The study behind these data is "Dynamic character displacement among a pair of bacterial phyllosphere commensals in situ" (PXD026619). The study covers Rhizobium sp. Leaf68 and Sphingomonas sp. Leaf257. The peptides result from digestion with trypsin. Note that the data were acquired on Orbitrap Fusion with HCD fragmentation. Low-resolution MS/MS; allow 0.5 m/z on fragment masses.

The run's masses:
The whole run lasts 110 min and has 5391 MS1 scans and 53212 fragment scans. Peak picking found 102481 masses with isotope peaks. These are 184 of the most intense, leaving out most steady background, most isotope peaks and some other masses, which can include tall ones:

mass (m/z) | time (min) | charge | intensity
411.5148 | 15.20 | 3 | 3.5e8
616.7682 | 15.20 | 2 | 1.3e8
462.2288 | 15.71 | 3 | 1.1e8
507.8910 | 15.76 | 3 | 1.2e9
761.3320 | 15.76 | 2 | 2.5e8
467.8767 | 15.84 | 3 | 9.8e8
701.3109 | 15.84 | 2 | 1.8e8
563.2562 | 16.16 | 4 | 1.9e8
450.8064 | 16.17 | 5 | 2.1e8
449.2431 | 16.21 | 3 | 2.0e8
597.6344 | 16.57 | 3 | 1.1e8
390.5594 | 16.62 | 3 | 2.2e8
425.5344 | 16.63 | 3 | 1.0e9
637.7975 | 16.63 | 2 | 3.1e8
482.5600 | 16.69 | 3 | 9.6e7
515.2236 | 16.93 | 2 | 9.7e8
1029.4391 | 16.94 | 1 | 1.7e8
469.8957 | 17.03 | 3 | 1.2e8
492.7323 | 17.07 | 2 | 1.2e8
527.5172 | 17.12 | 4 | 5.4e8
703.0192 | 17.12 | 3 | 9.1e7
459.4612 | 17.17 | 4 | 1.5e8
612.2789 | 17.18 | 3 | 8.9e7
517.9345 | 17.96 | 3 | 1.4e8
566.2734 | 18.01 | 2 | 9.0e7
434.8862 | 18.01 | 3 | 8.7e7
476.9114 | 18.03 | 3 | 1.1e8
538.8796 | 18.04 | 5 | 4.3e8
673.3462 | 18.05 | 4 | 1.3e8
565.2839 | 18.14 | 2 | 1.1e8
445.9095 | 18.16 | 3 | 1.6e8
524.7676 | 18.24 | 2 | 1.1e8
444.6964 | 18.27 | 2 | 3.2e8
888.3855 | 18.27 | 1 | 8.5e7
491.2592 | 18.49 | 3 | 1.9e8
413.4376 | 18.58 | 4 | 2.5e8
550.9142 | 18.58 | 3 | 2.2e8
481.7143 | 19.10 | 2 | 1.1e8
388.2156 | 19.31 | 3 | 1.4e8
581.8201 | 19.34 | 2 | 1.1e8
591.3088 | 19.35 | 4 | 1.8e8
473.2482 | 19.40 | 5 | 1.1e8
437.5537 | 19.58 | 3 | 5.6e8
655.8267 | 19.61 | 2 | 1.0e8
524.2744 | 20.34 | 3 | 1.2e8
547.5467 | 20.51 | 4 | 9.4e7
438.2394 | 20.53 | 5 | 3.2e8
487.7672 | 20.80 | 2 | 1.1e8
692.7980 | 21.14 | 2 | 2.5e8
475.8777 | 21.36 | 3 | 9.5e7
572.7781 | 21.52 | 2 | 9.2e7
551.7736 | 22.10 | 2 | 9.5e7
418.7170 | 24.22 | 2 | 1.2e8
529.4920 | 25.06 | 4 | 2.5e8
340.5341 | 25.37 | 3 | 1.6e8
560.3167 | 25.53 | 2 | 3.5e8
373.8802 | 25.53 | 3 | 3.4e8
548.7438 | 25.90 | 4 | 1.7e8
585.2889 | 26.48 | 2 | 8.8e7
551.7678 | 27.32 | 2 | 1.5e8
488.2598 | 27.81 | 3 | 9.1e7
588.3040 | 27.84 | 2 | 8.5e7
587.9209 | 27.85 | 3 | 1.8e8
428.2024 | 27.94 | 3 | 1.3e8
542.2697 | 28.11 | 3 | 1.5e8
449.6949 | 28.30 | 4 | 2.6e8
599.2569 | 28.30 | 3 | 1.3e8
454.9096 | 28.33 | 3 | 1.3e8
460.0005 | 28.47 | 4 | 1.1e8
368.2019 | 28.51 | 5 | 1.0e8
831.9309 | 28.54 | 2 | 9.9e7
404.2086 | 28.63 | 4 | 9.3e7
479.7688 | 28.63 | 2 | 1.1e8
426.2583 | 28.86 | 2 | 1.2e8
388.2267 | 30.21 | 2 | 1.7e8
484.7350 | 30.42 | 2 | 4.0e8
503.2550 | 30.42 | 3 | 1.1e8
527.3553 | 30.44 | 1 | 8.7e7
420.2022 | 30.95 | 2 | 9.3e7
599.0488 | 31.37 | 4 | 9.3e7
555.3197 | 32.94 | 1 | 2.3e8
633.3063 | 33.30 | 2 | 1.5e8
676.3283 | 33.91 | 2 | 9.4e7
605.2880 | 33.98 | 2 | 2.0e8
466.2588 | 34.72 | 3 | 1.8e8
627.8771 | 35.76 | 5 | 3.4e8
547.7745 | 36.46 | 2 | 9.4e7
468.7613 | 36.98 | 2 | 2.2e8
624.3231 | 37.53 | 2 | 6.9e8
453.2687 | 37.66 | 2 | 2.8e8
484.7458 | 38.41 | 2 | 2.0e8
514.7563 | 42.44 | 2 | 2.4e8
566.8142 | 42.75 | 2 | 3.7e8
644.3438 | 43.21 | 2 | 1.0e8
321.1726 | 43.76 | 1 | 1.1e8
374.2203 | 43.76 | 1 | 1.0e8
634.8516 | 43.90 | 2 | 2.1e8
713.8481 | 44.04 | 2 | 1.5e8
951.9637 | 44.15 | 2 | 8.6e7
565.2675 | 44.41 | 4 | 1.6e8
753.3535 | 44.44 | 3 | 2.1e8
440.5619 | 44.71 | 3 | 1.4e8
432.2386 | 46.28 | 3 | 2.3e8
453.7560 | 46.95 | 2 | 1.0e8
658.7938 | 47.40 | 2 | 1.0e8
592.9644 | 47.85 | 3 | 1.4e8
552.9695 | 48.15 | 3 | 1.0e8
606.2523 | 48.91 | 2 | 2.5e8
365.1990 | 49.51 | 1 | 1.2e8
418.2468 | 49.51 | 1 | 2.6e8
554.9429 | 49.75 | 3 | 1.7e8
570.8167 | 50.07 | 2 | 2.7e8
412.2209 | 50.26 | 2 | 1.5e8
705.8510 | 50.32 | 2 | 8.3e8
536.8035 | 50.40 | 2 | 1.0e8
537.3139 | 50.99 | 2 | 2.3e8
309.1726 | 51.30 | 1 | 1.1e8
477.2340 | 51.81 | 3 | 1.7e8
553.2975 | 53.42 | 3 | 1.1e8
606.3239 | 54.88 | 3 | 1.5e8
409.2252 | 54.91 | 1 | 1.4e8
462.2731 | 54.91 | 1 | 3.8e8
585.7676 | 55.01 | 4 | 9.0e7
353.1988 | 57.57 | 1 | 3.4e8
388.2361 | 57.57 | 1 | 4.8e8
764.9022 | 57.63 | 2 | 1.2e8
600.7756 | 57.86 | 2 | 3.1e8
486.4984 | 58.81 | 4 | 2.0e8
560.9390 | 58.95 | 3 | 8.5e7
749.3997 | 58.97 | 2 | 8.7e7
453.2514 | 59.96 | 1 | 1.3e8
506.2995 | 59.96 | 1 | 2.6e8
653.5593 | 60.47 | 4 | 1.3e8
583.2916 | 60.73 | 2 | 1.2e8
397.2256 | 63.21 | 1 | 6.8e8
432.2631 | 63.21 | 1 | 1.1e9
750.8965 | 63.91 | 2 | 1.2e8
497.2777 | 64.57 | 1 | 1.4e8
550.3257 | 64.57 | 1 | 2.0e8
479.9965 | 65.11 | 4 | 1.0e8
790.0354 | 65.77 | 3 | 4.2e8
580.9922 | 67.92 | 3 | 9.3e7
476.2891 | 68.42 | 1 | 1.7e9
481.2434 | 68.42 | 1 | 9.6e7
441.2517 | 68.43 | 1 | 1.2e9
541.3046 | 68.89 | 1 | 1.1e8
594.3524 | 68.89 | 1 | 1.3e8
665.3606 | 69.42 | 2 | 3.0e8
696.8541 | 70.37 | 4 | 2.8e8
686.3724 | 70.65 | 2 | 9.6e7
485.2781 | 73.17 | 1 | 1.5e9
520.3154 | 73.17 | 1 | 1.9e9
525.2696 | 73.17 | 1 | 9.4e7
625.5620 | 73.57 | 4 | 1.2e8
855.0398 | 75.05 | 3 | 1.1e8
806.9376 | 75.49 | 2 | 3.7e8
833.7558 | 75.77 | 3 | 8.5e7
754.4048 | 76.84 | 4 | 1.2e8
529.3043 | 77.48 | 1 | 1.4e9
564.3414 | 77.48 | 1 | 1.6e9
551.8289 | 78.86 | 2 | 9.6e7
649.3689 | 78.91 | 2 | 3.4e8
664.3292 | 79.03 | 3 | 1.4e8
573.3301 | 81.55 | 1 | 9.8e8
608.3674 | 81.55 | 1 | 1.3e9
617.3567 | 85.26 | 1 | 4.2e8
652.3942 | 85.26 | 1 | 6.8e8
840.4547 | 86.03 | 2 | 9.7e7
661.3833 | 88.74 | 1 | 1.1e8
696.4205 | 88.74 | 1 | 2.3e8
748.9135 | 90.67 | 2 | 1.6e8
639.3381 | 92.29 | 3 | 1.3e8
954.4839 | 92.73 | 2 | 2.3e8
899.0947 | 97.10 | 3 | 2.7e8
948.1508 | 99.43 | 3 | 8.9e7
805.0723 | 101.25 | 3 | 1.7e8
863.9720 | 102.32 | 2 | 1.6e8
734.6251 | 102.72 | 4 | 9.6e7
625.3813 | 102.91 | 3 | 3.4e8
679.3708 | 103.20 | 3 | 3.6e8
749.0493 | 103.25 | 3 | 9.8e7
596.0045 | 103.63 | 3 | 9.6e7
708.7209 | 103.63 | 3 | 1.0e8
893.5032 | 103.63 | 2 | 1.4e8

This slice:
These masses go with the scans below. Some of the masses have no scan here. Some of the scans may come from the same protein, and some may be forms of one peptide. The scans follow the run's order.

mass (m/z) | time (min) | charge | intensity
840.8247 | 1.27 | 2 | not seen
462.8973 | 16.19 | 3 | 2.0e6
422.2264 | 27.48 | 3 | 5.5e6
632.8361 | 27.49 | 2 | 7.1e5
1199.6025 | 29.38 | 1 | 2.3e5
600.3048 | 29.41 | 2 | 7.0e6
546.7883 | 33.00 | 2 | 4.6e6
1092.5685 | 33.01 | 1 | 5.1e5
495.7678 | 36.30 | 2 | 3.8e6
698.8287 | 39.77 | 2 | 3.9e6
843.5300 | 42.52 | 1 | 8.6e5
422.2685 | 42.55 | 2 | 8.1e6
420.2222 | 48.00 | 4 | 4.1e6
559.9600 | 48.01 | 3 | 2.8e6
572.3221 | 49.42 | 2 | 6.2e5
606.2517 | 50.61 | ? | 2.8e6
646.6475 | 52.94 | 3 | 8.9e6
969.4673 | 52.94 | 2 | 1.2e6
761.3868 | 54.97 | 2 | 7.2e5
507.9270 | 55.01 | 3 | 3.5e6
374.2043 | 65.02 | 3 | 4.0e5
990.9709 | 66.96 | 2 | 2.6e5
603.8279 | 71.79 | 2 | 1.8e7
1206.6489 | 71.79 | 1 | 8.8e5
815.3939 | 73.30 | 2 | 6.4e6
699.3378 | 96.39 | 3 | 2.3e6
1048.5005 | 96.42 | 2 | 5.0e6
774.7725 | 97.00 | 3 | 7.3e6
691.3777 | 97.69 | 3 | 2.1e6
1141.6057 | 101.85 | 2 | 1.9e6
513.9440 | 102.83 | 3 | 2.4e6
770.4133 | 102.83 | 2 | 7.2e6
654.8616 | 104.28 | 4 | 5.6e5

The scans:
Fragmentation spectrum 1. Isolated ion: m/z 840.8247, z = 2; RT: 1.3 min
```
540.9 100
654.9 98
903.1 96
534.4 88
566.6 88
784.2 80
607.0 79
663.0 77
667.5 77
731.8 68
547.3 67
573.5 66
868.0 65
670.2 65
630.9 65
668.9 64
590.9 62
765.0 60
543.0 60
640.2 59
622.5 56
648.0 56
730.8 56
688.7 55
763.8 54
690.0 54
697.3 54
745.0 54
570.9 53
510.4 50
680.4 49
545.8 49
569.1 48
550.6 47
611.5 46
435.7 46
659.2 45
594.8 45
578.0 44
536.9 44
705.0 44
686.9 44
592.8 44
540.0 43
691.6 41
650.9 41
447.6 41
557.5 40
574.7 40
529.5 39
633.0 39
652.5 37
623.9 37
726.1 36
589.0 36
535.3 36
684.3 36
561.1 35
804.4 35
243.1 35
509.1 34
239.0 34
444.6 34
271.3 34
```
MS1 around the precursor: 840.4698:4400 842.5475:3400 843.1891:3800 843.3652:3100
Marked peaks: no ion series assigned
Candidates: no reliable match

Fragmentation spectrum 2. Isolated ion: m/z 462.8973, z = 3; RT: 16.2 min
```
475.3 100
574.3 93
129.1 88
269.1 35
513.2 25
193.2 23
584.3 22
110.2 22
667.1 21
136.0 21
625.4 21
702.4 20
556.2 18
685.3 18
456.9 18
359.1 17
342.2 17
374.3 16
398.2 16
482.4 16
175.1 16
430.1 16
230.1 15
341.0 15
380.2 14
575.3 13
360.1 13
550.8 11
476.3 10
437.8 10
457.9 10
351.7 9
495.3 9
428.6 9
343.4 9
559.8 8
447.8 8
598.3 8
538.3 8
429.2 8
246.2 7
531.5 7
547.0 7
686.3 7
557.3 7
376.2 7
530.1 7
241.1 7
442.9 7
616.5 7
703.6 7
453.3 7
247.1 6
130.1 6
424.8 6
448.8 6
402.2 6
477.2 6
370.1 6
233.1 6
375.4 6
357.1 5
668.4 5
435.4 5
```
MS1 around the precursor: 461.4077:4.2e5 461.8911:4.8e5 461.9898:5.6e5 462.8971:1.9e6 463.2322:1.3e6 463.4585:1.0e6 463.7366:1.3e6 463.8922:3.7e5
Marked peaks:
| m/z | ion |
|---|---|
| 175.1 | y1 |
| 246.2 | y2 |
| 374.3 | y3 |
| 475.3 | y4 |
| 574.3 | y5 |
| 702.4 | y6 |
| 351.7 | y6(2+) |
| 402.2 | y7(2+) |
| 437.8 | y8(2+) |
| 495.3 | y9(2+) |
| 559.8 | y10(2+) |
| 625.4 | y11(2+) |
| 269.1 | b2 |
| 398.2 | b3 |
| 513.2 | b4 |
| 584.3 | b5 |
| 685.3 | b6 |
| 456.9 | b8(2+) |
| 380.2 | b3-H2O |
| 447.8 | b8-H2O(2+) |
| 241.1 | a2 |
| 370.1 | a3 |
| 375.4 | y3 13C |
| 476.3 | y4 13C |
| 575.3 | y5 13C |
| 686.3 | b6 13C |
| 703.6 | y6 13C |
Candidates:
* HMEDATKVTQAR, 0.99
Protein: Acyl-CoA thioesterase (N4G62_17860, A0ABU5LVD4, Sphingomonas sanguinis)

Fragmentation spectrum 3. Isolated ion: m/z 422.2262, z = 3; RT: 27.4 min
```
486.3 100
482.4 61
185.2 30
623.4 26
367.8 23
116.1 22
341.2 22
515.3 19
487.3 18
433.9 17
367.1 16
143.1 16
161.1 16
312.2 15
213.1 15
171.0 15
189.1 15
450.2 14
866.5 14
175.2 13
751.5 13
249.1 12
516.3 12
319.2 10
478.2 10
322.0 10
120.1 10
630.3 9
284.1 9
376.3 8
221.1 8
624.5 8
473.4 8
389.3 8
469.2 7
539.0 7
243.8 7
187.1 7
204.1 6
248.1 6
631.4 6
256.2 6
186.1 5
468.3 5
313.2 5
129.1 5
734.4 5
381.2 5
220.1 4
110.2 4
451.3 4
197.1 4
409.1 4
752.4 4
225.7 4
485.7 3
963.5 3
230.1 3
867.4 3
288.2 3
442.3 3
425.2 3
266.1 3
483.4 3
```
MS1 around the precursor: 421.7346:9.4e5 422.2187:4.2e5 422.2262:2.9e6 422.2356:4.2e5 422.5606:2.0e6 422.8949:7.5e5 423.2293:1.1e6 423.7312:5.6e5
Marked peaks:
| m/z | ion |
|---|---|
| 175.2 | y1 |
| 288.2 | y2 |
| 389.3 | y3 |
| 486.3 | y4 |
| 243.8 | y4(2+) |
| 623.4 | y5 |
| 312.2 | y5(2+) |
| 751.5 | y6 |
| 376.3 | y6(2+) |
| 866.5 | y7 |
| 433.9 | y7(2+) |
| 963.5 | y8 |
| 482.4 | y8(2+) |
| 539.0 | y9(2+) |
| 189.1 | b2 |
| 468.3 | y4-H2O |
| 734.4 | y6-NH3 |
| 171.0 | b2-H2O |
| 284.1 | b3-H2O |
| 161.1 | a2 |
| 322.0 | b6(2+) or y8(3+) |
| 110.2 | immonium H |
| 487.3 | y4 13C |
| 624.5 | y5 13C |
| 752.4 | y6 13C |
| 867.4 | y7 13C |
Candidates:
* STLPDQHPTIR, 0.99
Protein: Acyl-CoA thioesterase (N4G62_17860, A0ABU5LVD4, Sphingomonas sanguinis)

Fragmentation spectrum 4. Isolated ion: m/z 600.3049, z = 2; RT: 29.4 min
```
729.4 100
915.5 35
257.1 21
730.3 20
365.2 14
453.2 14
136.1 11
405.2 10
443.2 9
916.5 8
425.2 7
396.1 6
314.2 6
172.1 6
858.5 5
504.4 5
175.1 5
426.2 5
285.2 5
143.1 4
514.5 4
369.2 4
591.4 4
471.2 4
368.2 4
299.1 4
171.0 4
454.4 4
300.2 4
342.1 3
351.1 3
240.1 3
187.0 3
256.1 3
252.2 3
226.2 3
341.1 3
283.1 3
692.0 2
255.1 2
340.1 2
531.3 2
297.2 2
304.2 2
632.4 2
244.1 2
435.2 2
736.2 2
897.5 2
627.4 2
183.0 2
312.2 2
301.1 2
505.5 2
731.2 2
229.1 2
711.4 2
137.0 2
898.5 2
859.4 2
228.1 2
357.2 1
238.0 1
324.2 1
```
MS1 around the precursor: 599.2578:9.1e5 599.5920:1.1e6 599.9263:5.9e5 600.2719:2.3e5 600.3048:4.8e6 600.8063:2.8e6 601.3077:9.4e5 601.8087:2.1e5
Marked peaks:
| m/z | ion |
|---|---|
| 175.1 | y1 |
| 304.2 | y2 |
| 405.2 | y3 |
| 504.4 | y4 |
| 632.4 | y5 |
| 729.4 | y6 |
| 365.2 | y6(2+) |
| 858.5 | y7 |
| 915.5 | y8 |
| 172.1 | b3 |
| 285.2 | b4 |
| 342.1 | b5 |
| 471.2 | b6 |
| 711.4 | y6-H2O |
| 897.5 | y8-H2O |
| 324.2 | b5-H2O |
| 453.2 | b6-H2O |
| 257.1 | a4 |
| 314.2 | a5 |
| 443.2 | a6 |
| 454.4 | b6-H2O 13C |
| 505.5 | y4 13C |
| 730.3 | y6 13C |
| 859.4 | y7 13C |
| 916.5 | y8 13C |
Candidates:
* GGGLGEPQVTER, 0.99
Protein: CDC48 family AAA ATPase (HKX05_11800, A0A7Y7URY0, Sphingomonas sanguinis)

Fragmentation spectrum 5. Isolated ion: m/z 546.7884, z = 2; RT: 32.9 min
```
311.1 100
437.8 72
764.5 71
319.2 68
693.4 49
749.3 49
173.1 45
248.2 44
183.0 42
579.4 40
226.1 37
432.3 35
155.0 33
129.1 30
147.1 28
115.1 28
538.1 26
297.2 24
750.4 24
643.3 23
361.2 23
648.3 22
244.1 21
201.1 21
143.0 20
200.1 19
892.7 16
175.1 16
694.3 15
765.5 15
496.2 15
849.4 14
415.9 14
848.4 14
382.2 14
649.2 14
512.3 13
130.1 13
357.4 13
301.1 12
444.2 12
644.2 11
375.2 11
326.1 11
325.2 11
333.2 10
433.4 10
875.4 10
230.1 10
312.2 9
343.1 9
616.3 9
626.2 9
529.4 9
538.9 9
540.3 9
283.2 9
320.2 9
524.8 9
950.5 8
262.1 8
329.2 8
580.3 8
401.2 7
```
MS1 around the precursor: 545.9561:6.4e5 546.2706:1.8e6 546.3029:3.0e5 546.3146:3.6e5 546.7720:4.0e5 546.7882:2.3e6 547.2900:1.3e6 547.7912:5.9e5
Marked peaks:
| m/z | ion |
|---|---|
| 147.1 | y1 |
| 248.2 | y2 |
| 319.2 | y3 |
| 432.3 | y4 |
| 579.4 | y5 |
| 693.4 | y6 |
| 764.5 | y7 |
| 892.7 | y8 |
| 201.1 | b2 |
| 329.2 | b3 |
| 129.1 | y1-H2O |
| 183.0 | b2-H2O |
| 311.1 | b3-H2O |
| 382.2 | b4-H2O |
| 496.2 | b5-H2O |
| 643.3 | b6-H2O |
| 173.1 | a2 |
| 301.1 | a3 |
| 433.4 | y4 13C |
| 580.3 | y5 13C |
| 644.2 | b6-H2O 13C |
| 694.3 | y6 13C |
| 765.5 | y7 13C |
Candidates:
* EAQANFIATK, 0.99
Protein: CDC48 family AAA ATPase (HKX05_11800, A0A7Y7URY0, Sphingomonas sanguinis)

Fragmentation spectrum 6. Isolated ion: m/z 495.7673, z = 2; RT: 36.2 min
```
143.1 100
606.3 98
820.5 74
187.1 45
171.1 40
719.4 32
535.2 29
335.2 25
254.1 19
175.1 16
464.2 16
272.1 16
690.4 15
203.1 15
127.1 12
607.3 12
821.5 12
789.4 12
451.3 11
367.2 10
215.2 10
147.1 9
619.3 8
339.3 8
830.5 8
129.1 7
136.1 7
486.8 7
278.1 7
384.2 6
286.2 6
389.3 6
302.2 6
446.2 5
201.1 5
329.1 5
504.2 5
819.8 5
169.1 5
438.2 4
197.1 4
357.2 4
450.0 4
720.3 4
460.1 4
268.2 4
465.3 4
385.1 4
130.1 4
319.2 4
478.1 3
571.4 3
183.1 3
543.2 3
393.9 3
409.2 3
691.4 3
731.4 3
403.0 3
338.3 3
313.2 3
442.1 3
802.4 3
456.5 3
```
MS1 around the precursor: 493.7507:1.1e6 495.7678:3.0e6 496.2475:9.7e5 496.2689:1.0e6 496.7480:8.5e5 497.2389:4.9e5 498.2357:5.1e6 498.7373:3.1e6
Marked peaks:
| m/z | ion |
|---|---|
| 147.1 | y1 |
| 278.1 | y2 |
| 335.2 | y3 |
| 464.2 | y4 |
| 535.2 | y5 |
| 606.3 | y6 |
| 719.4 | y7 |
| 820.5 | y8 |
| 171.1 | b2 |
| 272.1 | b3 |
| 129.1 | y1-H2O |
| 446.2 | y4-H2O |
| 802.4 | y8-H2O |
| 451.3 | y9-H2O(2+) |
| 254.1 | b3-H2O |
| 367.2 | b4-H2O |
| 438.2 | b5-H2O |
| 143.1 | a2 |
| 357.2 | a4 |
| 486.8 | precursor-H2O(2+) |
| 465.3 | y4 13C |
| 607.3 | y6 13C |
| 720.3 | y7 13C |
| 821.5 | y8 13C |
Candidates:
* AVTIAAEGMK, 0.99
Protein: Acyl-CoA thioesterase (N4G62_17860, A0ABU5LVD4, Sphingomonas sanguinis)

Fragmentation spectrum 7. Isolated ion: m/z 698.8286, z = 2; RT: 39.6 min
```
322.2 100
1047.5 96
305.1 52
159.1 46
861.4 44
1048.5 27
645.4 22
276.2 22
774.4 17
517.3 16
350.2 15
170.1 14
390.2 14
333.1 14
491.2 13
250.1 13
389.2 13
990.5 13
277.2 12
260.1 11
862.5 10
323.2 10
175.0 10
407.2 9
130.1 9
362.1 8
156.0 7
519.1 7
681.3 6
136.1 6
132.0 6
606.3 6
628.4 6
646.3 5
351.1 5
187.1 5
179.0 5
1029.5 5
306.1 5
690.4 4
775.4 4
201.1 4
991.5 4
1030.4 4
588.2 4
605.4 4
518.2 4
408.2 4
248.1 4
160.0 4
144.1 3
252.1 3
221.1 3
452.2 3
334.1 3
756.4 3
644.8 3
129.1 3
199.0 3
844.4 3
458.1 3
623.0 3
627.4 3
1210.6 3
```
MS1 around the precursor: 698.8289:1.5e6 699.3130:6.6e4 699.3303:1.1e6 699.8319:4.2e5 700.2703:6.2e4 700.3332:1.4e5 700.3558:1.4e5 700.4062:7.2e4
Marked peaks:
| m/z | ion |
|---|---|
| 175.0 | y1 |
| 276.2 | y2 |
| 389.2 | y3 |
| 517.3 | y4 |
| 645.4 | y5 |
| 774.4 | y6 |
| 861.4 | y7 |
| 990.5 | y8 |
| 1047.5 | y9 |
| 1210.6 | y10 |
| 350.2 | b2 |
| 407.2 | b3 |
| 627.4 | y5-H2O |
| 628.4 | y5-NH3 |
| 756.4 | y6-H2O |
| 844.4 | y7-NH3 |
| 1029.5 | y9-H2O |
| 333.1 | b2-NH3 |
| 390.2 | b3-NH3 |
| 519.1 | b4-NH3 |
| 322.2 | a2 |
| 136.1 | immonium Y |
| 351.1 | b2 13C |
| 646.3 | y5 13C |
| 775.4 | y6 13C |
| 862.5 | y7 13C |
| 1048.5 | y9 13C |
Candidates:
* WYGESEQQITR, 0.99
Protein: CDC48 family AAA ATPase (HKX05_11800, A0A7Y7URY0, Sphingomonas sanguinis)

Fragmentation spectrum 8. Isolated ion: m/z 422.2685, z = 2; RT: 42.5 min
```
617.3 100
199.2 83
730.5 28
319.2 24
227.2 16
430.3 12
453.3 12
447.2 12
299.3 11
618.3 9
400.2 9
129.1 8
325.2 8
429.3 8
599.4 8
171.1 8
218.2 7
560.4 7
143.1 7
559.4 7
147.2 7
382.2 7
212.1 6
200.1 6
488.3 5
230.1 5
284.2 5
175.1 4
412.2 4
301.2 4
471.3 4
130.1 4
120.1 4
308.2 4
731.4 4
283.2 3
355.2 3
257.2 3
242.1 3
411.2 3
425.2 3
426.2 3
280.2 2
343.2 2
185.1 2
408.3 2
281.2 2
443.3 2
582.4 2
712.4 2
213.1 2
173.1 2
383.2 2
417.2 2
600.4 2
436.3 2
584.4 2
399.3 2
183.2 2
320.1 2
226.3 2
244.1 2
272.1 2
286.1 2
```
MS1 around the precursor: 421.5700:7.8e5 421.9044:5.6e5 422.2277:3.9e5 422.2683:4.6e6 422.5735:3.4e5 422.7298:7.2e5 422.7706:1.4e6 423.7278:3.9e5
Marked peaks:
| m/z | ion |
|---|---|
| 147.2 | y1 |
| 218.2 | y2 |
| 319.2 | y3 |
| 447.2 | y4 |
| 560.4 | y5 |
| 617.3 | y6 |
| 730.5 | y7 |
| 227.2 | b2 |
| 284.2 | b3 |
| 129.1 | y1-H2O |
| 301.2 | y3-H2O |
| 429.3 | y4-H2O |
| 430.3 | y4-NH3 |
| 599.4 | y6-H2O |
| 712.4 | y7-H2O |
| 199.2 | a2 |
| 618.3 | y6 13C |
| 731.4 | y7 13C |
Candidates:
* ILGIQTAK, 0.99
Protein: CDC48 family AAA ATPase (HKX05_11800, A0A7Y7URY0, Sphingomonas sanguinis)

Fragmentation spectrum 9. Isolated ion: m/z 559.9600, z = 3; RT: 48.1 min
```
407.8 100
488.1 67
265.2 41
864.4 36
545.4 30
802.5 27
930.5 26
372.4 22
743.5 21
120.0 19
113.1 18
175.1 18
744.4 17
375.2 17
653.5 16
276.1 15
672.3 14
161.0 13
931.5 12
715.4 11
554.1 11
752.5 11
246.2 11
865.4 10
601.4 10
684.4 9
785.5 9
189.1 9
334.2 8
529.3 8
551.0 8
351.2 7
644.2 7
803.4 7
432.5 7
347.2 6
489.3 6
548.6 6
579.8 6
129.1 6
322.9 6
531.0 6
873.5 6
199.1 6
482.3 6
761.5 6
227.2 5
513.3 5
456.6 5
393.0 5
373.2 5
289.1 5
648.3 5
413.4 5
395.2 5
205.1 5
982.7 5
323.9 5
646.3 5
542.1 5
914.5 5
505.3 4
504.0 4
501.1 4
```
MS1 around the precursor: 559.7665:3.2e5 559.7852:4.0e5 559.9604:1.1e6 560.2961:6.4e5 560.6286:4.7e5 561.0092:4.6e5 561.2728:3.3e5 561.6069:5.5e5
Marked peaks:
| m/z | ion |
|---|---|
| 175.1 | y1 |
| 265.2 | y4(2+) |
| 322.9 | y5(2+) |
| 351.2 | y6(2+) |
| 407.8 | y7(2+) |
| 579.8 | y11(2+) |
| 653.5 | y12(2+) |
| 488.1 | y13(3+) |
| 375.2 | b7(2+) |
| 864.4 | b8 |
| 752.5 | b14(2+) |
| 684.4 | y6-NH3 |
| 199.1 | b2-H2O |
| 743.5 | b14-H2O(2+) |
| 189.1 | a2 |
| 529.3 | y4 or y10(2+) |
| 554.1 | precursor-H2O(3+) |
| 120.0 | immonium F |
| 865.4 | b8 13C |
Candidates:
* TDRFTGADLGDVVRR, 0.99
Protein: CDC48 family AAA ATPase (HKX05_11800, A0A7Y7URY0, Sphingomonas sanguinis)

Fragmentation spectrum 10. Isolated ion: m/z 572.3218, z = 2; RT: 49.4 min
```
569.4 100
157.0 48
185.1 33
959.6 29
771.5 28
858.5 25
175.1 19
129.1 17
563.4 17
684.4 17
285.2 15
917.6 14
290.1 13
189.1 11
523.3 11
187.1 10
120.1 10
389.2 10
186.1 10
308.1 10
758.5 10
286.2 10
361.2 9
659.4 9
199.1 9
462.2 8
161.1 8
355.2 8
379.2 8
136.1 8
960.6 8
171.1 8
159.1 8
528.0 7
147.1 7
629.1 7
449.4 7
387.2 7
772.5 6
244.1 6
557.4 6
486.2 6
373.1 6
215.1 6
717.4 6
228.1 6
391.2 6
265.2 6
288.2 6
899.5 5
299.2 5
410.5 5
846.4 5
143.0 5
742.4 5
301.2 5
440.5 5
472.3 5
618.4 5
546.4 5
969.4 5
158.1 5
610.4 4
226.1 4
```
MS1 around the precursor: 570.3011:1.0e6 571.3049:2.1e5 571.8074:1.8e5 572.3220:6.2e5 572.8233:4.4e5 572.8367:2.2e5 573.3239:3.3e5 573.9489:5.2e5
Marked peaks:
| m/z | ion |
|---|---|
| 175.1 | y1 |
| 288.2 | y2 |
| 472.3 | y4 |
| 569.4 | y5 |
| 285.2 | y5(2+) |
| 684.4 | y6 |
| 771.5 | y7 |
| 858.5 | y8 |
| 959.6 | y9 |
| 185.1 | b2 |
| 286.2 | b3 |
| 373.1 | b4 |
| 969.4 | b10 |
| 355.2 | b4-H2O |
| 557.4 | b6-H2O |
| 157.0 | a2 or y1-H2O |
| 563.4 | precursor-H2O(2+) |
| 772.5 | y7 13C |
| 960.6 | y9 13C |
Candidates:
* ALTSSDPALLR, 0.99
Protein: Glycoside hydrolase family 125 protein (N4G62_05630, A0ABU5LNJ6, Sphingomonas sanguinis)

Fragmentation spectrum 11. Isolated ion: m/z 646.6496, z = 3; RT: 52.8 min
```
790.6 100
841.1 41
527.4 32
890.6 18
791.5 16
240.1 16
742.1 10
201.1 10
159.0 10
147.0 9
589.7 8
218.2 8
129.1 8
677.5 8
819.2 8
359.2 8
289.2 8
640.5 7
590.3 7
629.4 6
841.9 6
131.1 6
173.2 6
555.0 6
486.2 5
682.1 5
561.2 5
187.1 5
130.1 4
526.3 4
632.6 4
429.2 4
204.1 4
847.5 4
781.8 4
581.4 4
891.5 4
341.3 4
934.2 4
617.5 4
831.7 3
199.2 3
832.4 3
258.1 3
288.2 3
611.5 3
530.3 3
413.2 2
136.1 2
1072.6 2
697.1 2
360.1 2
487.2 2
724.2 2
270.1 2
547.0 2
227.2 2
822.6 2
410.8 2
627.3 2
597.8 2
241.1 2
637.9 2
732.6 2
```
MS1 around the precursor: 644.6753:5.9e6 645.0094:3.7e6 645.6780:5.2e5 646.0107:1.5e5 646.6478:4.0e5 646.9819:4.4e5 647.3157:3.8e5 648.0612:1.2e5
Marked peaks:
| m/z | ion |
|---|---|
| 147.0 | y1 |
| 218.2 | y2 |
| 289.2 | y3 |
| 530.3 | y5 |
| 822.6 | y7 |
| 677.5 | y11(2+) |
| 742.1 | y12(2+) |
| 790.6 | y13(2+) |
| 527.4 | y13(3+) |
| 841.1 | y14(2+) |
| 890.6 | y15(2+) |
| 934.2 | y16(2+) |
| 159.0 | b2 |
| 258.1 | b3 |
| 359.2 | b4 |
| 129.1 | y1-H2O |
| 201.1 | y2-NH3 |
| 240.1 | b3-H2O |
| 341.3 | b4-H2O |
| 131.1 | a2 |
| 136.1 | immonium Y |
| 360.1 | b4 13C |
Candidates:
* ASVTPEMERDYEQIAAK, 0.99
Protein: CDC48 family AAA ATPase (HKX05_11800, A0A7Y7URY0, Sphingomonas sanguinis)

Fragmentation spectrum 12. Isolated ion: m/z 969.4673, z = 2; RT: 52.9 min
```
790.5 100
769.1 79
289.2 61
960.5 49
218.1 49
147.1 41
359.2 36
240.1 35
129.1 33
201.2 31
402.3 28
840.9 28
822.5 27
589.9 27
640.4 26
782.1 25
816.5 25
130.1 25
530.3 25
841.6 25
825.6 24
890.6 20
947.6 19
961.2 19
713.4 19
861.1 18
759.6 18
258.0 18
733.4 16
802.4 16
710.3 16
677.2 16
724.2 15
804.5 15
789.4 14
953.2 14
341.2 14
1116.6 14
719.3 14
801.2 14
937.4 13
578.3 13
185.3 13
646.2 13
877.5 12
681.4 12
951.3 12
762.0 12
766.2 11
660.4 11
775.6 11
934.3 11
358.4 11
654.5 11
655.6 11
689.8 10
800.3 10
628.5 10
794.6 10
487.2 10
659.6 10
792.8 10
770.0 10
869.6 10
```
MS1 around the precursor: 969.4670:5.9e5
The same neutral mass as scan 11, at another charge and at about the same time. Recurring here: that scan's y1, y2, y3, y5, y7, y13(2+), y14(2+) and y15(2+).
Marked peaks:
| m/z | ion |
|---|---|
| 147.1 | y1 |
| 218.1 | y2 |
| 289.2 | y3 |
| 402.3 | y4 |
| 530.3 | y5 |
| 822.5 | y7 |
| 937.4 | y8 |
| 790.5 | y13(2+) |
| 840.9 | y14(2+) |
| 890.6 | y15(2+) |
| 258.0 | b3 |
| 359.2 | b4 |
| 1116.6 | b10 |
| 769.1 | b13(2+) |
| 129.1 | y1-H2O |
| 201.2 | y2-NH3 |
| 240.1 | b3-H2O |
| 341.2 | b4-H2O |
| 960.5 | precursor-H2O(2+) |
Candidates:
* ASVTPEMERDYEQIAAK, 0.99
Protein: CDC48 family AAA ATPase (HKX05_11800, A0A7Y7URY0, Sphingomonas sanguinis)

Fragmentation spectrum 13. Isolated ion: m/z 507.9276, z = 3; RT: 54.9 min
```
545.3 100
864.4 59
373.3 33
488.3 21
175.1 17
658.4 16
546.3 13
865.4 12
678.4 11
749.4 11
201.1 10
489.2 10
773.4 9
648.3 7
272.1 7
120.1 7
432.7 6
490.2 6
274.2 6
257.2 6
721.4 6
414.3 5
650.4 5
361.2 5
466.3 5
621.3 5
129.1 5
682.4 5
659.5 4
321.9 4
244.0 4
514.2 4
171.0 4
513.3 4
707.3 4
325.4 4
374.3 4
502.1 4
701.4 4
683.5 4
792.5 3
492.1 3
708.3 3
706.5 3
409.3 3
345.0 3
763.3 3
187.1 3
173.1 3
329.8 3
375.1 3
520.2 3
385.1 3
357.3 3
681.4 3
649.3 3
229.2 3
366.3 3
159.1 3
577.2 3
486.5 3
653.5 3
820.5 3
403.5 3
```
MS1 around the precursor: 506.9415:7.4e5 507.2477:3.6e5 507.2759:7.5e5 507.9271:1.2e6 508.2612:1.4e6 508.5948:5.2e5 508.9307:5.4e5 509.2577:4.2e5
Marked peaks:
| m/z | ion |
|---|---|
| 175.1 | y1 |
| 274.2 | y2 |
| 373.3 | y3 |
| 488.3 | y4 |
| 545.3 | y5 |
| 658.4 | y6 |
| 773.4 | y7 |
| 653.5 | y12(2+) |
| 520.2 | b4 |
| 621.3 | b5 |
| 678.4 | b6 |
| 749.4 | b7 |
| 864.4 | b8 |
| 432.7 | b8(2+) |
| 257.2 | y2-NH3 |
| 120.1 | immonium F |
| 374.3 | y3 13C |
| 546.3 | y5 13C |
| 659.5 | y6 13C |
| 865.4 | b8 13C |
Candidates:
* TDRFTGADLGDVVR, 0.99
Protein: CDC48 family AAA ATPase (HKX05_11800, A0A7Y7URY0, Sphingomonas sanguinis)

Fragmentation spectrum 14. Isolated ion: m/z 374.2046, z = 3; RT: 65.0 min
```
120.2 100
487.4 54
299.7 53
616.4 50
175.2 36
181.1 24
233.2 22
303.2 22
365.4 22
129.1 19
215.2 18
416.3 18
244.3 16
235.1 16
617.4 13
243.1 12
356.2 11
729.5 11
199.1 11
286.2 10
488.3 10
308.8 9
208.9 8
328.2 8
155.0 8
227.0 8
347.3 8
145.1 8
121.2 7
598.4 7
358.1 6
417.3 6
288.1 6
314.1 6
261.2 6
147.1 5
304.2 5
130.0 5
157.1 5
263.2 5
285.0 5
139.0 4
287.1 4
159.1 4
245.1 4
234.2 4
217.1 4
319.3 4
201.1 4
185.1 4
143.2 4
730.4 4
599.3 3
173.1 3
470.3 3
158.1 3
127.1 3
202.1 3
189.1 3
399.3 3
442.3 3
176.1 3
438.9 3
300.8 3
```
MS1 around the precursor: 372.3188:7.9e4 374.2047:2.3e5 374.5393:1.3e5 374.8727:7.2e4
Marked peaks:
| m/z | ion |
|---|---|
| 175.2 | y1 |
| 303.2 | y2 |
| 416.3 | y3 |
| 208.9 | y3(2+) |
| 487.4 | y4 |
| 616.4 | y5 |
| 729.5 | y6 |
| 365.4 | y6(2+) |
| 438.9 | y7(2+) |
| 157.1 | y1-H2O |
| 286.2 | y2-NH3 |
| 399.3 | y3-NH3 |
| 299.7 | y5-H2O(2+) |
| 227.0 | b2-H2O |
| 217.1 | a2 |
| 244.3 | y4(2+) or b4-H2O(2+) |
| 308.8 | y5(2+) or b5-H2O(2+) |
| 120.2 | immonium F |
| 417.3 | y3 13C |
| 488.3 | y4 13C |
| 617.4 | y5 13C |
| 730.4 | y6 13C |
Candidates:
* EDFLEALKR, 0.98
Protein: CDC48 family AAA ATPase (HKX05_11800, A0A7Y7URY0, Sphingomonas sanguinis)

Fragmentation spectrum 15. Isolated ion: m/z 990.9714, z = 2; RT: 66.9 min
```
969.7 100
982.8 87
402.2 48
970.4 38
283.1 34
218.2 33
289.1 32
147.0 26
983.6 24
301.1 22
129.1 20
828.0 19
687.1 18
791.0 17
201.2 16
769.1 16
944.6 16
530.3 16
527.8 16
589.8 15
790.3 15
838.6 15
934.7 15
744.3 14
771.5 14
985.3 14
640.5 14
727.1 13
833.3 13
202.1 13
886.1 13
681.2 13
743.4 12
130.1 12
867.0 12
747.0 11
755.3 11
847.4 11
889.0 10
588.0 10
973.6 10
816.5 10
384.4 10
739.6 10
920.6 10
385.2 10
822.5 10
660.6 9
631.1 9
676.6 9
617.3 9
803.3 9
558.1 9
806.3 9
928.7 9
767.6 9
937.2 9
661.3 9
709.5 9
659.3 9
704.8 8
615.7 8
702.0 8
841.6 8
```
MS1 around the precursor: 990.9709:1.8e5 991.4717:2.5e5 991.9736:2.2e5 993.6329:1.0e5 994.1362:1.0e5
Compared with scan 11, this peptide measures about 43.00 Da heavier. The peaks in common include that scan's y1, y2, y3, y5 and y7. Shifted by that mass: scan 11's b3 to 301.1.
Marked peaks:
| m/z | ion |
|---|---|
| 147.0 | y1 |
| 218.2 | y2 |
| 289.1 | y3 |
| 402.2 | y4 |
| 530.3 | y5 |
| 659.3 | y6 |
| 822.5 | y7 |
| 301.1 | b3 |
| 129.1 | y1-H2O |
| 283.1 | b3-H2O |
| 982.8 | precursor-NH3(2+) |
Candidates:
* (carb)-ASVTPEMERDYEQIAAK, 0.85
Protein: CDC48 family AAA ATPase (HKX05_11800, A0A7Y7URY0, Sphingomonas sanguinis)

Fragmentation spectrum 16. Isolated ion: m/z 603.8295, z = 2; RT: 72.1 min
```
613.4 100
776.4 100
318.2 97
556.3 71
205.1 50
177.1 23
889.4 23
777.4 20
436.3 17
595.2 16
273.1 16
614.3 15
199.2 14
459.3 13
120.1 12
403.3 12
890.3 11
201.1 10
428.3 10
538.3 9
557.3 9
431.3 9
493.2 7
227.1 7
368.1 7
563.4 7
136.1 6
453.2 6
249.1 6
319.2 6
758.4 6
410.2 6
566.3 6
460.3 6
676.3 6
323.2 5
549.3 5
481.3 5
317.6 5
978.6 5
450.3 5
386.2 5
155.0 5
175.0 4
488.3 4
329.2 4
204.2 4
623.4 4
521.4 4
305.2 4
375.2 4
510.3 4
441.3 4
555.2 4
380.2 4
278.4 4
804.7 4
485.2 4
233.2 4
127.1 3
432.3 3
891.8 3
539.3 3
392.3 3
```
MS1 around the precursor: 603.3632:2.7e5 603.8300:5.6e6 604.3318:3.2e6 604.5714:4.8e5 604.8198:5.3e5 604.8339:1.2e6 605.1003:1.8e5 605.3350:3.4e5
Marked peaks:
| m/z | ion |
|---|---|
| 204.2 | y2 |
| 305.2 | y3 |
| 459.3 | y5 |
| 556.3 | y6 |
| 613.4 | y7 |
| 776.4 | y8 |
| 889.4 | y9 |
| 205.1 | b2 |
| 318.2 | b3 |
| 431.3 | b4 |
| 441.3 | y5-H2O |
| 538.3 | y6-H2O |
| 758.4 | y8-H2O |
| 436.3 | y9-H2O(2+) |
| 177.1 | a2 |
| 403.3 | a4 |
| 566.3 | a5 |
| 120.1 | immonium F |
| 136.1 | immonium Y |
| 432.3 | b4 13C |
| 557.3 | y6 13C |
| 614.3 | y7 13C |
| 777.4 | y8 13C |
| 890.3 | y9 13C |
Candidates:
* GFLLYGPPGTGK, 0.99
Protein: CDC48 family AAA ATPase (HKX05_11800, A0A7Y7URY0, Sphingomonas sanguinis)

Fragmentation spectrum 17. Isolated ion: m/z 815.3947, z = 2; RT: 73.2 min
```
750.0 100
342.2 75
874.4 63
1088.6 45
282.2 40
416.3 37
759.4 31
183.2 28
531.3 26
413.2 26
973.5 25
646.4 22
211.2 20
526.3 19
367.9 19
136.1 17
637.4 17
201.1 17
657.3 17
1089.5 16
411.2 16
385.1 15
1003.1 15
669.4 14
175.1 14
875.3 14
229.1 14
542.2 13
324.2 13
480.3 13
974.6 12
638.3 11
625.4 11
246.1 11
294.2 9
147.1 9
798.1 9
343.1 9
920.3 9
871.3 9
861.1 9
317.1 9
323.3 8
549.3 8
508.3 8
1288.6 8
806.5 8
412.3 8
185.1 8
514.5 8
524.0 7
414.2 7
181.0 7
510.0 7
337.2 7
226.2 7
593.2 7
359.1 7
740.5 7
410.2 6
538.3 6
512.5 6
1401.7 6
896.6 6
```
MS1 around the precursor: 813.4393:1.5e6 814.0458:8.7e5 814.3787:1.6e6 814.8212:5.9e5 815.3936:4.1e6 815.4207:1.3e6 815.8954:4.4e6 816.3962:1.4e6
Marked peaks:
| m/z | ion |
|---|---|
| 175.1 | y1 |
| 246.1 | y2 |
| 317.1 | y3 |
| 416.3 | y4 |
| 531.3 | y5 |
| 646.4 | y6 |
| 759.4 | y7 |
| 874.4 | y8 |
| 973.5 | y9 |
| 1088.6 | y10 |
| 1288.6 | y12 |
| 1401.7 | y13 |
| 750.0 | y14(2+) |
| 229.1 | b2 |
| 342.2 | b3 |
| 413.2 | b4 |
| 542.2 | b5 |
| 657.3 | b6 |
| 871.3 | b8 |
| 211.2 | b2-H2O |
| 324.2 | b3-H2O |
| 201.1 | a2 |
| 806.5 | precursor-H2O(2+) |
| 414.2 | b4 13C |
| 875.3 | y8 13C |
| 974.6 | y9 13C |
| 1089.5 | y10 13C |
Candidates:
* MPLAEDVDLDDVAAR, 0.99
Protein: CDC48 family AAA ATPase (HKX05_11800, A0A7Y7URY0, Sphingomonas sanguinis)

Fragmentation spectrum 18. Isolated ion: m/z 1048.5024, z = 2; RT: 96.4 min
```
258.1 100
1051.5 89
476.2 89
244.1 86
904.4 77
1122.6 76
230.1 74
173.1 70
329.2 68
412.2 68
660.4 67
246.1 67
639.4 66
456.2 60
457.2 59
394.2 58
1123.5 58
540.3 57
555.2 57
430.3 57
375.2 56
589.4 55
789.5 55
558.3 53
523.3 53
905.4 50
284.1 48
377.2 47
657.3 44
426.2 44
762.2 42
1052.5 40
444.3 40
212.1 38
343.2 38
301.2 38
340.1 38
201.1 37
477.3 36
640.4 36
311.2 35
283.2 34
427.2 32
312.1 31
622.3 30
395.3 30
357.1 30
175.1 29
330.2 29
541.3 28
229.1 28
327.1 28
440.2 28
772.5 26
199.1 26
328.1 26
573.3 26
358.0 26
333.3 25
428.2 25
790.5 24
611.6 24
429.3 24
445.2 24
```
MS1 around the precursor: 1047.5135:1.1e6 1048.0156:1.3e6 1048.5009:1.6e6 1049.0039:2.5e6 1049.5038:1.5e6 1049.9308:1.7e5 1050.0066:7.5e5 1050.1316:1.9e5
Marked peaks:
| m/z | ion |
|---|---|
| 175.1 | y1 |
| 246.1 | y2 |
| 375.2 | y3 |
| 476.2 | y4 |
| 589.4 | y5 |
| 660.4 | y6 |
| 789.5 | y7 |
| 904.4 | y8 |
| 1051.5 | y9 |
| 1122.6 | y10 |
| 201.1 | b2 |
| 258.1 | b3 |
| 329.2 | b4 |
| 430.3 | b5 |
| 558.3 | b6 |
| 657.3 | b7 |
| 772.5 | b8 |
| 229.1 | y2-NH3 |
| 357.1 | y3-H2O |
| 311.2 | b4-H2O |
| 412.2 | b5-H2O |
| 639.4 | b7-H2O |
| 173.1 | a2 |
| 230.1 | a3 |
| 477.3 | y4 13C |
| 640.4 | b7-H2O 13C |
| 790.5 | y7 13C |
| 905.4 | y8 13C |
| 1052.5 | y9 13C |
| 1123.5 | y10 13C |
Candidates:
* SLGATQVDMAAFDEALTEAR, 0.99
Protein: CDC48 family AAA ATPase (HKX05_11800, A0A7Y7URY0, Sphingomonas sanguinis)

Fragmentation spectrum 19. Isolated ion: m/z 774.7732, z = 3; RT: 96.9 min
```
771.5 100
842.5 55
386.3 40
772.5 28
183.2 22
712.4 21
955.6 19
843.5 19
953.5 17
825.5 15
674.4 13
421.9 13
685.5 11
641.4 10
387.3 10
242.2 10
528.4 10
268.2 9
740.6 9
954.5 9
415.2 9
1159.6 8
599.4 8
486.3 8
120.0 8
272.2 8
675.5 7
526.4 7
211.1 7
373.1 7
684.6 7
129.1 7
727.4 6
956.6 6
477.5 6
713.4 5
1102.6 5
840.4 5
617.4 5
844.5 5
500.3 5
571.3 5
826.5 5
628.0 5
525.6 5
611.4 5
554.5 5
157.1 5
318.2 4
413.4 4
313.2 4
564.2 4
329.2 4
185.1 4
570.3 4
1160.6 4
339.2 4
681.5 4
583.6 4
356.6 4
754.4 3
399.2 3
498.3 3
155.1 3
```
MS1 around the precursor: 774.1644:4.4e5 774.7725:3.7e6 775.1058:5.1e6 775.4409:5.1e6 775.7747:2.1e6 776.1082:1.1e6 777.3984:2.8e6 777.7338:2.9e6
Marked peaks:
| m/z | ion |
|---|---|
| 272.2 | y2 |
| 373.1 | y3 |
| 486.3 | y4 |
| 617.4 | y5 |
| 674.4 | y6 |
| 771.5 | y7 |
| 386.3 | y7(2+) |
| 842.5 | y8 |
| 421.9 | y8(2+) |
| 955.6 | y9 |
| 1102.6 | y10 |
| 1159.6 | y11 |
| 685.5 | y13(2+) |
| 242.2 | b2 |
| 570.3 | b5 |
| 641.4 | b6 |
| 712.4 | b7 |
| 413.4 | b8(2+) |
| 953.5 | b9 |
| 477.5 | b9(2+) |
| 157.1 | y1-H2O |
| 599.4 | y5-H2O |
| 571.3 | y11-H2O(2+) |
| 825.5 | b8 or y8-NH3 |
| 120.0 | immonium F |
| 713.4 | b7 13C |
| 772.5 | y7 13C |
| 843.5 | y8 13C |
| 954.5 | b9 13C |
| 956.6 | y9 13C |
| 1160.6 | y11 13C |
Candidates:
* LKQEAAAIQPIGFIAPGMLTPR, 0.99
Protein: CDC48 family AAA ATPase (HKX05_11800, A0A7Y7URY0, Sphingomonas sanguinis)

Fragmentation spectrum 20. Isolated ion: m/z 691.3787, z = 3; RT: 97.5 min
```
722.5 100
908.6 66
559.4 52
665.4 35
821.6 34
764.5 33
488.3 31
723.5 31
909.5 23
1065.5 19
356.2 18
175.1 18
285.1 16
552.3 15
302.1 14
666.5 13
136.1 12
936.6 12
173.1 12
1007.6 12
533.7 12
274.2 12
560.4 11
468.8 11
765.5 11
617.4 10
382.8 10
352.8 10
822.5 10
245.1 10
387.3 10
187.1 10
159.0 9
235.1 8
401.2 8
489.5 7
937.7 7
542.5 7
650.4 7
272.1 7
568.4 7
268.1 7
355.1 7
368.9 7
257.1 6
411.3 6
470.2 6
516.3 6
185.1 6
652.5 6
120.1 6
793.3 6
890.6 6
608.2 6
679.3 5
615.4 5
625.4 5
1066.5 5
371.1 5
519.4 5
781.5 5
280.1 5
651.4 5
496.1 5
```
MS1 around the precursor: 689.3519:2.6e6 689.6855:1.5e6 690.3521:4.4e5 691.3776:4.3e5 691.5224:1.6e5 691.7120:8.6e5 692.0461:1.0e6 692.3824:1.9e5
Marked peaks:
| m/z | ion |
|---|---|
| 175.1 | y1 |
| 274.2 | y2 |
| 387.3 | y3 |
| 488.3 | y4 |
| 559.4 | y5 |
| 722.5 | y6 |
| 821.6 | y7 |
| 908.6 | y8 |
| 1007.6 | y9 |
| 285.1 | b2 |
| 356.2 | b3 |
| 552.3 | b5 |
| 665.4 | b6 |
| 764.5 | b7 |
| 382.8 | b7(2+) |
| 936.6 | b9 |
| 468.8 | b9(2+) |
| 1065.5 | b10 |
| 533.7 | b10(2+) |
| 890.6 | y8-H2O |
| 617.4 | b12-H2O(2+) or y11-H2O(2+) |
| 136.1 | immonium Y |
| 489.5 | y4 13C |
| 560.4 | y5 13C |
| 666.5 | b6 13C |
| 723.5 | y6 13C |
| 765.5 | b7 13C |
| 822.5 | y7 13C |
| 909.5 | y8 13C |
| 937.7 | b9 13C |
| 1066.5 | b10 13C |
Candidates:
* FHAPVLVGDEVSVYATLVR, 0.99
Protein: Acyl-CoA thioesterase (N4G62_17860, A0ABU5LVD4, Sphingomonas sanguinis)

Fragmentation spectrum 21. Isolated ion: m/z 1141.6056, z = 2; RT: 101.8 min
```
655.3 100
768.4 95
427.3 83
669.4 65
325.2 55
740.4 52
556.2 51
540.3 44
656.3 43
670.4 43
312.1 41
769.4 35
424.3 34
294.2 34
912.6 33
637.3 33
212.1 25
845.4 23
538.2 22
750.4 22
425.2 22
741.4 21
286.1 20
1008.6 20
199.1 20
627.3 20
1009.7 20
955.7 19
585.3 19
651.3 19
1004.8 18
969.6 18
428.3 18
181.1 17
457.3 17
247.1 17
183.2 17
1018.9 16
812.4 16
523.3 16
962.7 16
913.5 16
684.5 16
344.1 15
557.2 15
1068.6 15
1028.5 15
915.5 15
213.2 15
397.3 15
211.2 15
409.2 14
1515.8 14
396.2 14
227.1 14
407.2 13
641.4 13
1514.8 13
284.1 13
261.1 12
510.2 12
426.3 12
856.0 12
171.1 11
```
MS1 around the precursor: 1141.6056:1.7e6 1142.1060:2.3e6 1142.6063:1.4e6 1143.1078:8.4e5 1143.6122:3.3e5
Marked peaks: no ion series assigned
Candidates: no confident match

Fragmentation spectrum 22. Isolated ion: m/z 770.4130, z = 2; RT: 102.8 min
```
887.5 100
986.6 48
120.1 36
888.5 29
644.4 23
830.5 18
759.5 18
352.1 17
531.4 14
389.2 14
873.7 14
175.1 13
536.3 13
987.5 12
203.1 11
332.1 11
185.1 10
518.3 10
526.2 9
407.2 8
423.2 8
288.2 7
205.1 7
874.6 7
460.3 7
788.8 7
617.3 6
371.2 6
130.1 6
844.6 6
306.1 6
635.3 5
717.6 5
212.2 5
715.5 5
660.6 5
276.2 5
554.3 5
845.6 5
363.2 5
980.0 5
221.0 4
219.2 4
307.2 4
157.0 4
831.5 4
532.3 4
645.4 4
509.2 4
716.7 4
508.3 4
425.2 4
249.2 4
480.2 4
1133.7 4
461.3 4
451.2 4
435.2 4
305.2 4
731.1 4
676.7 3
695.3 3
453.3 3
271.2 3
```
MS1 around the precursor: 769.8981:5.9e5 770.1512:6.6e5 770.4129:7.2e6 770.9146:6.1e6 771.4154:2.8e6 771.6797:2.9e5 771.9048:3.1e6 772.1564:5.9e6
Marked peaks:
| m/z | ion |
|---|---|
| 276.2 | y2 |
| 460.3 | y4 |
| 531.4 | y5 |
| 644.4 | y6 |
| 759.5 | y7 |
| 830.5 | y8 |
| 887.5 | y9 |
| 986.6 | y10 |
| 1133.7 | y11 |
| 203.1 | b2 |
| 407.2 | b4 |
| 554.3 | b5 |
| 157.0 | y1-H2O |
| 185.1 | b2-H2O |
| 332.1 | b3-H2O |
| 536.3 | b5-H2O |
| 635.3 | b6-H2O |
| 526.2 | a5 |
| 175.1 | y1 or a2 |
| 389.2 | y3 or b4-H2O |
| 120.1 | immonium F |
| 532.3 | y5 13C |
| 645.4 | y6 13C |
| 831.5 | y8 13C |
| 888.5 | y9 13C |
| 987.5 | y10 13C |
Candidates:
* TTFGFVGADLAALTR, 0.99
Protein: CDC48 family AAA ATPase (HKX05_11800, A0A7Y7URY0, Sphingomonas sanguinis)

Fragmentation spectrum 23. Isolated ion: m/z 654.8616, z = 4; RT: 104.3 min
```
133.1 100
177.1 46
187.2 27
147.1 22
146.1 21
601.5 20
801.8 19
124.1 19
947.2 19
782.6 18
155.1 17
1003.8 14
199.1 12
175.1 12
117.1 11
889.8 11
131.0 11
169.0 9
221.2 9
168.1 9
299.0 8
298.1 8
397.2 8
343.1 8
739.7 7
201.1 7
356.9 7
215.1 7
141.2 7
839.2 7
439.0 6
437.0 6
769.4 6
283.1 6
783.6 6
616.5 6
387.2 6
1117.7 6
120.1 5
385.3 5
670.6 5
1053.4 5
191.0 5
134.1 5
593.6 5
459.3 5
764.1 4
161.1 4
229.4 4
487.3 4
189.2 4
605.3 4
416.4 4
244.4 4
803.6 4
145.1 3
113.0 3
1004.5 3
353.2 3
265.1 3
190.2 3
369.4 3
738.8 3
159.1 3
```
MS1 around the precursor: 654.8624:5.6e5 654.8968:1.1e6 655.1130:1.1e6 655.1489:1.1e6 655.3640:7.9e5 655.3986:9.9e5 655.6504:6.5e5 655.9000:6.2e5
Relative to scan 14, the neutral mass is about 1495.83 Da heavier. Recurring here: that scan's y1, y3, y4, y5 and y7(2+).
Marked peaks:
| m/z | ion |
|---|---|
| 175.1 | y1 |
| 416.4 | y3 |
| 487.3 | y4 |
| 616.5 | y5 |
| 439.0 | y7(2+) |
| 782.6 | y13(2+) |
| 889.8 | y15(2+) |
| 947.2 | y16(2+) |
| 1003.8 | y17(2+) |
| 1117.7 | y19(2+) |
| 801.8 | y21(3+) |
| 215.1 | b2 |
| 187.2 | a2 |
| 120.1 | immonium F |
Candidates:
* TIPAEVLDTLSVTREDFLEALKR, 0.99
Protein: CDC48 family AAA ATPase (HKX05_11800, A0A7Y7URY0, Sphingomonas sanguinis)

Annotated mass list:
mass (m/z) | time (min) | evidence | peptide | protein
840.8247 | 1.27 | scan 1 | unassigned | -
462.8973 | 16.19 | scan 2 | HMEDATKVTQAR | Acyl-CoA thioesterase (A0ABU5LVD4)
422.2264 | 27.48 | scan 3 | STLPDQHPTIR | Acyl-CoA thioesterase (A0ABU5LVD4)
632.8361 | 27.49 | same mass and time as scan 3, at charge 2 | STLPDQHPTIR | Acyl-CoA thioesterase (A0ABU5LVD4)
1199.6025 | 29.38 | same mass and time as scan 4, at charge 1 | GGGLGEPQVTER | CDC48 family AAA ATPase (A0A7Y7URY0)
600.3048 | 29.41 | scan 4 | GGGLGEPQVTER | CDC48 family AAA ATPase (A0A7Y7URY0)
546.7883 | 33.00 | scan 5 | EAQANFIATK | CDC48 family AAA ATPase (A0A7Y7URY0)
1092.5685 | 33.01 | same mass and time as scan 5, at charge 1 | EAQANFIATK | CDC48 family AAA ATPase (A0A7Y7URY0)
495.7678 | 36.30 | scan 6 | AVTIAAEGMK | Acyl-CoA thioesterase (A0ABU5LVD4)
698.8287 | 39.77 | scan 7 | WYGESEQQITR | CDC48 family AAA ATPase (A0A7Y7URY0)
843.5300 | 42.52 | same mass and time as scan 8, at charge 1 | ILGIQTAK | CDC48 family AAA ATPase (A0A7Y7URY0)
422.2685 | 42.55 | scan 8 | ILGIQTAK | CDC48 family AAA ATPase (A0A7Y7URY0)
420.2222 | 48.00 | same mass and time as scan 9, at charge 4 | TDRFTGADLGDVVRR | CDC48 family AAA ATPase (A0A7Y7URY0)
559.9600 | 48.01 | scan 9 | TDRFTGADLGDVVRR | CDC48 family AAA ATPase (A0A7Y7URY0)
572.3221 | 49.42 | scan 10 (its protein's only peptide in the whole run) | ALTSSDPALLR | Glycoside hydrolase family 125 protein (A0ABU5LNJ6) (rests on one peptide)
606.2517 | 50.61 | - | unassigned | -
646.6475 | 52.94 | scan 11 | ASVTPEMERDYEQIAAK | CDC48 family AAA ATPase (A0A7Y7URY0)
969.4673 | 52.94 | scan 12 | ASVTPEMERDYEQIAAK | CDC48 family AAA ATPase (A0A7Y7URY0)
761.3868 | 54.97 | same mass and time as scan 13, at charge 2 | TDRFTGADLGDVVR | CDC48 family AAA ATPase (A0A7Y7URY0)
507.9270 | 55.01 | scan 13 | TDRFTGADLGDVVR | CDC48 family AAA ATPase (A0A7Y7URY0)
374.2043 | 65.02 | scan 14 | EDFLEALKR | CDC48 family AAA ATPase (A0A7Y7URY0)
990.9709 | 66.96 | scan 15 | (carb)-ASVTPEMERDYEQIAAK | CDC48 family AAA ATPase (A0A7Y7URY0)
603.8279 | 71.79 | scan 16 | GFLLYGPPGTGK | CDC48 family AAA ATPase (A0A7Y7URY0)
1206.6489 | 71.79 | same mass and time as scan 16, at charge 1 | GFLLYGPPGTGK | CDC48 family AAA ATPase (A0A7Y7URY0)
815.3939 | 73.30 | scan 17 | MPLAEDVDLDDVAAR | CDC48 family AAA ATPase (A0A7Y7URY0)
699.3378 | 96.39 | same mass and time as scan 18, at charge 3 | SLGATQVDMAAFDEALTEAR | CDC48 family AAA ATPase (A0A7Y7URY0)
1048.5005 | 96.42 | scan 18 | SLGATQVDMAAFDEALTEAR | CDC48 family AAA ATPase (A0A7Y7URY0)
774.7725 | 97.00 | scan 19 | LKQEAAAIQPIGFIAPGMLTPR | CDC48 family AAA ATPase (A0A7Y7URY0)
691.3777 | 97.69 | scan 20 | FHAPVLVGDEVSVYATLVR | Acyl-CoA thioesterase (A0ABU5LVD4)
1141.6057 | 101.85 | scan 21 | unassigned | -
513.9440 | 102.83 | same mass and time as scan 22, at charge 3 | TTFGFVGADLAALTR | CDC48 family AAA ATPase (A0A7Y7URY0)
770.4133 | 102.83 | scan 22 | TTFGFVGADLAALTR | CDC48 family AAA ATPase (A0A7Y7URY0)
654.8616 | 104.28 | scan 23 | TIPAEVLDTLSVTREDFLEALKR | CDC48 family AAA ATPase (A0A7Y7URY0)

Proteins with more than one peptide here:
- Scans 2, 3, 6 and 20: 4 peptides of Acyl-CoA thioesterase (N4G62_17860, A0ABU5LVD4, Sphingomonas sanguinis). These scans cover residues 2-12, 51-79 and 97-108 of its 131 residues.
- Scans 4, 5, 7, 8, 9, 11, 12, 13, 14, 15, 16, 17, 18, 19, 22 and 23: 14 peptides of CDC48 family AAA ATPase (HKX05_11800, A0A7Y7URY0, Sphingomonas sanguinis). These scans cover residues 401-415, 435-457, 512-523, 533-542, 550-560, 586-597, 654-691 and 700-758 of its 763 residues.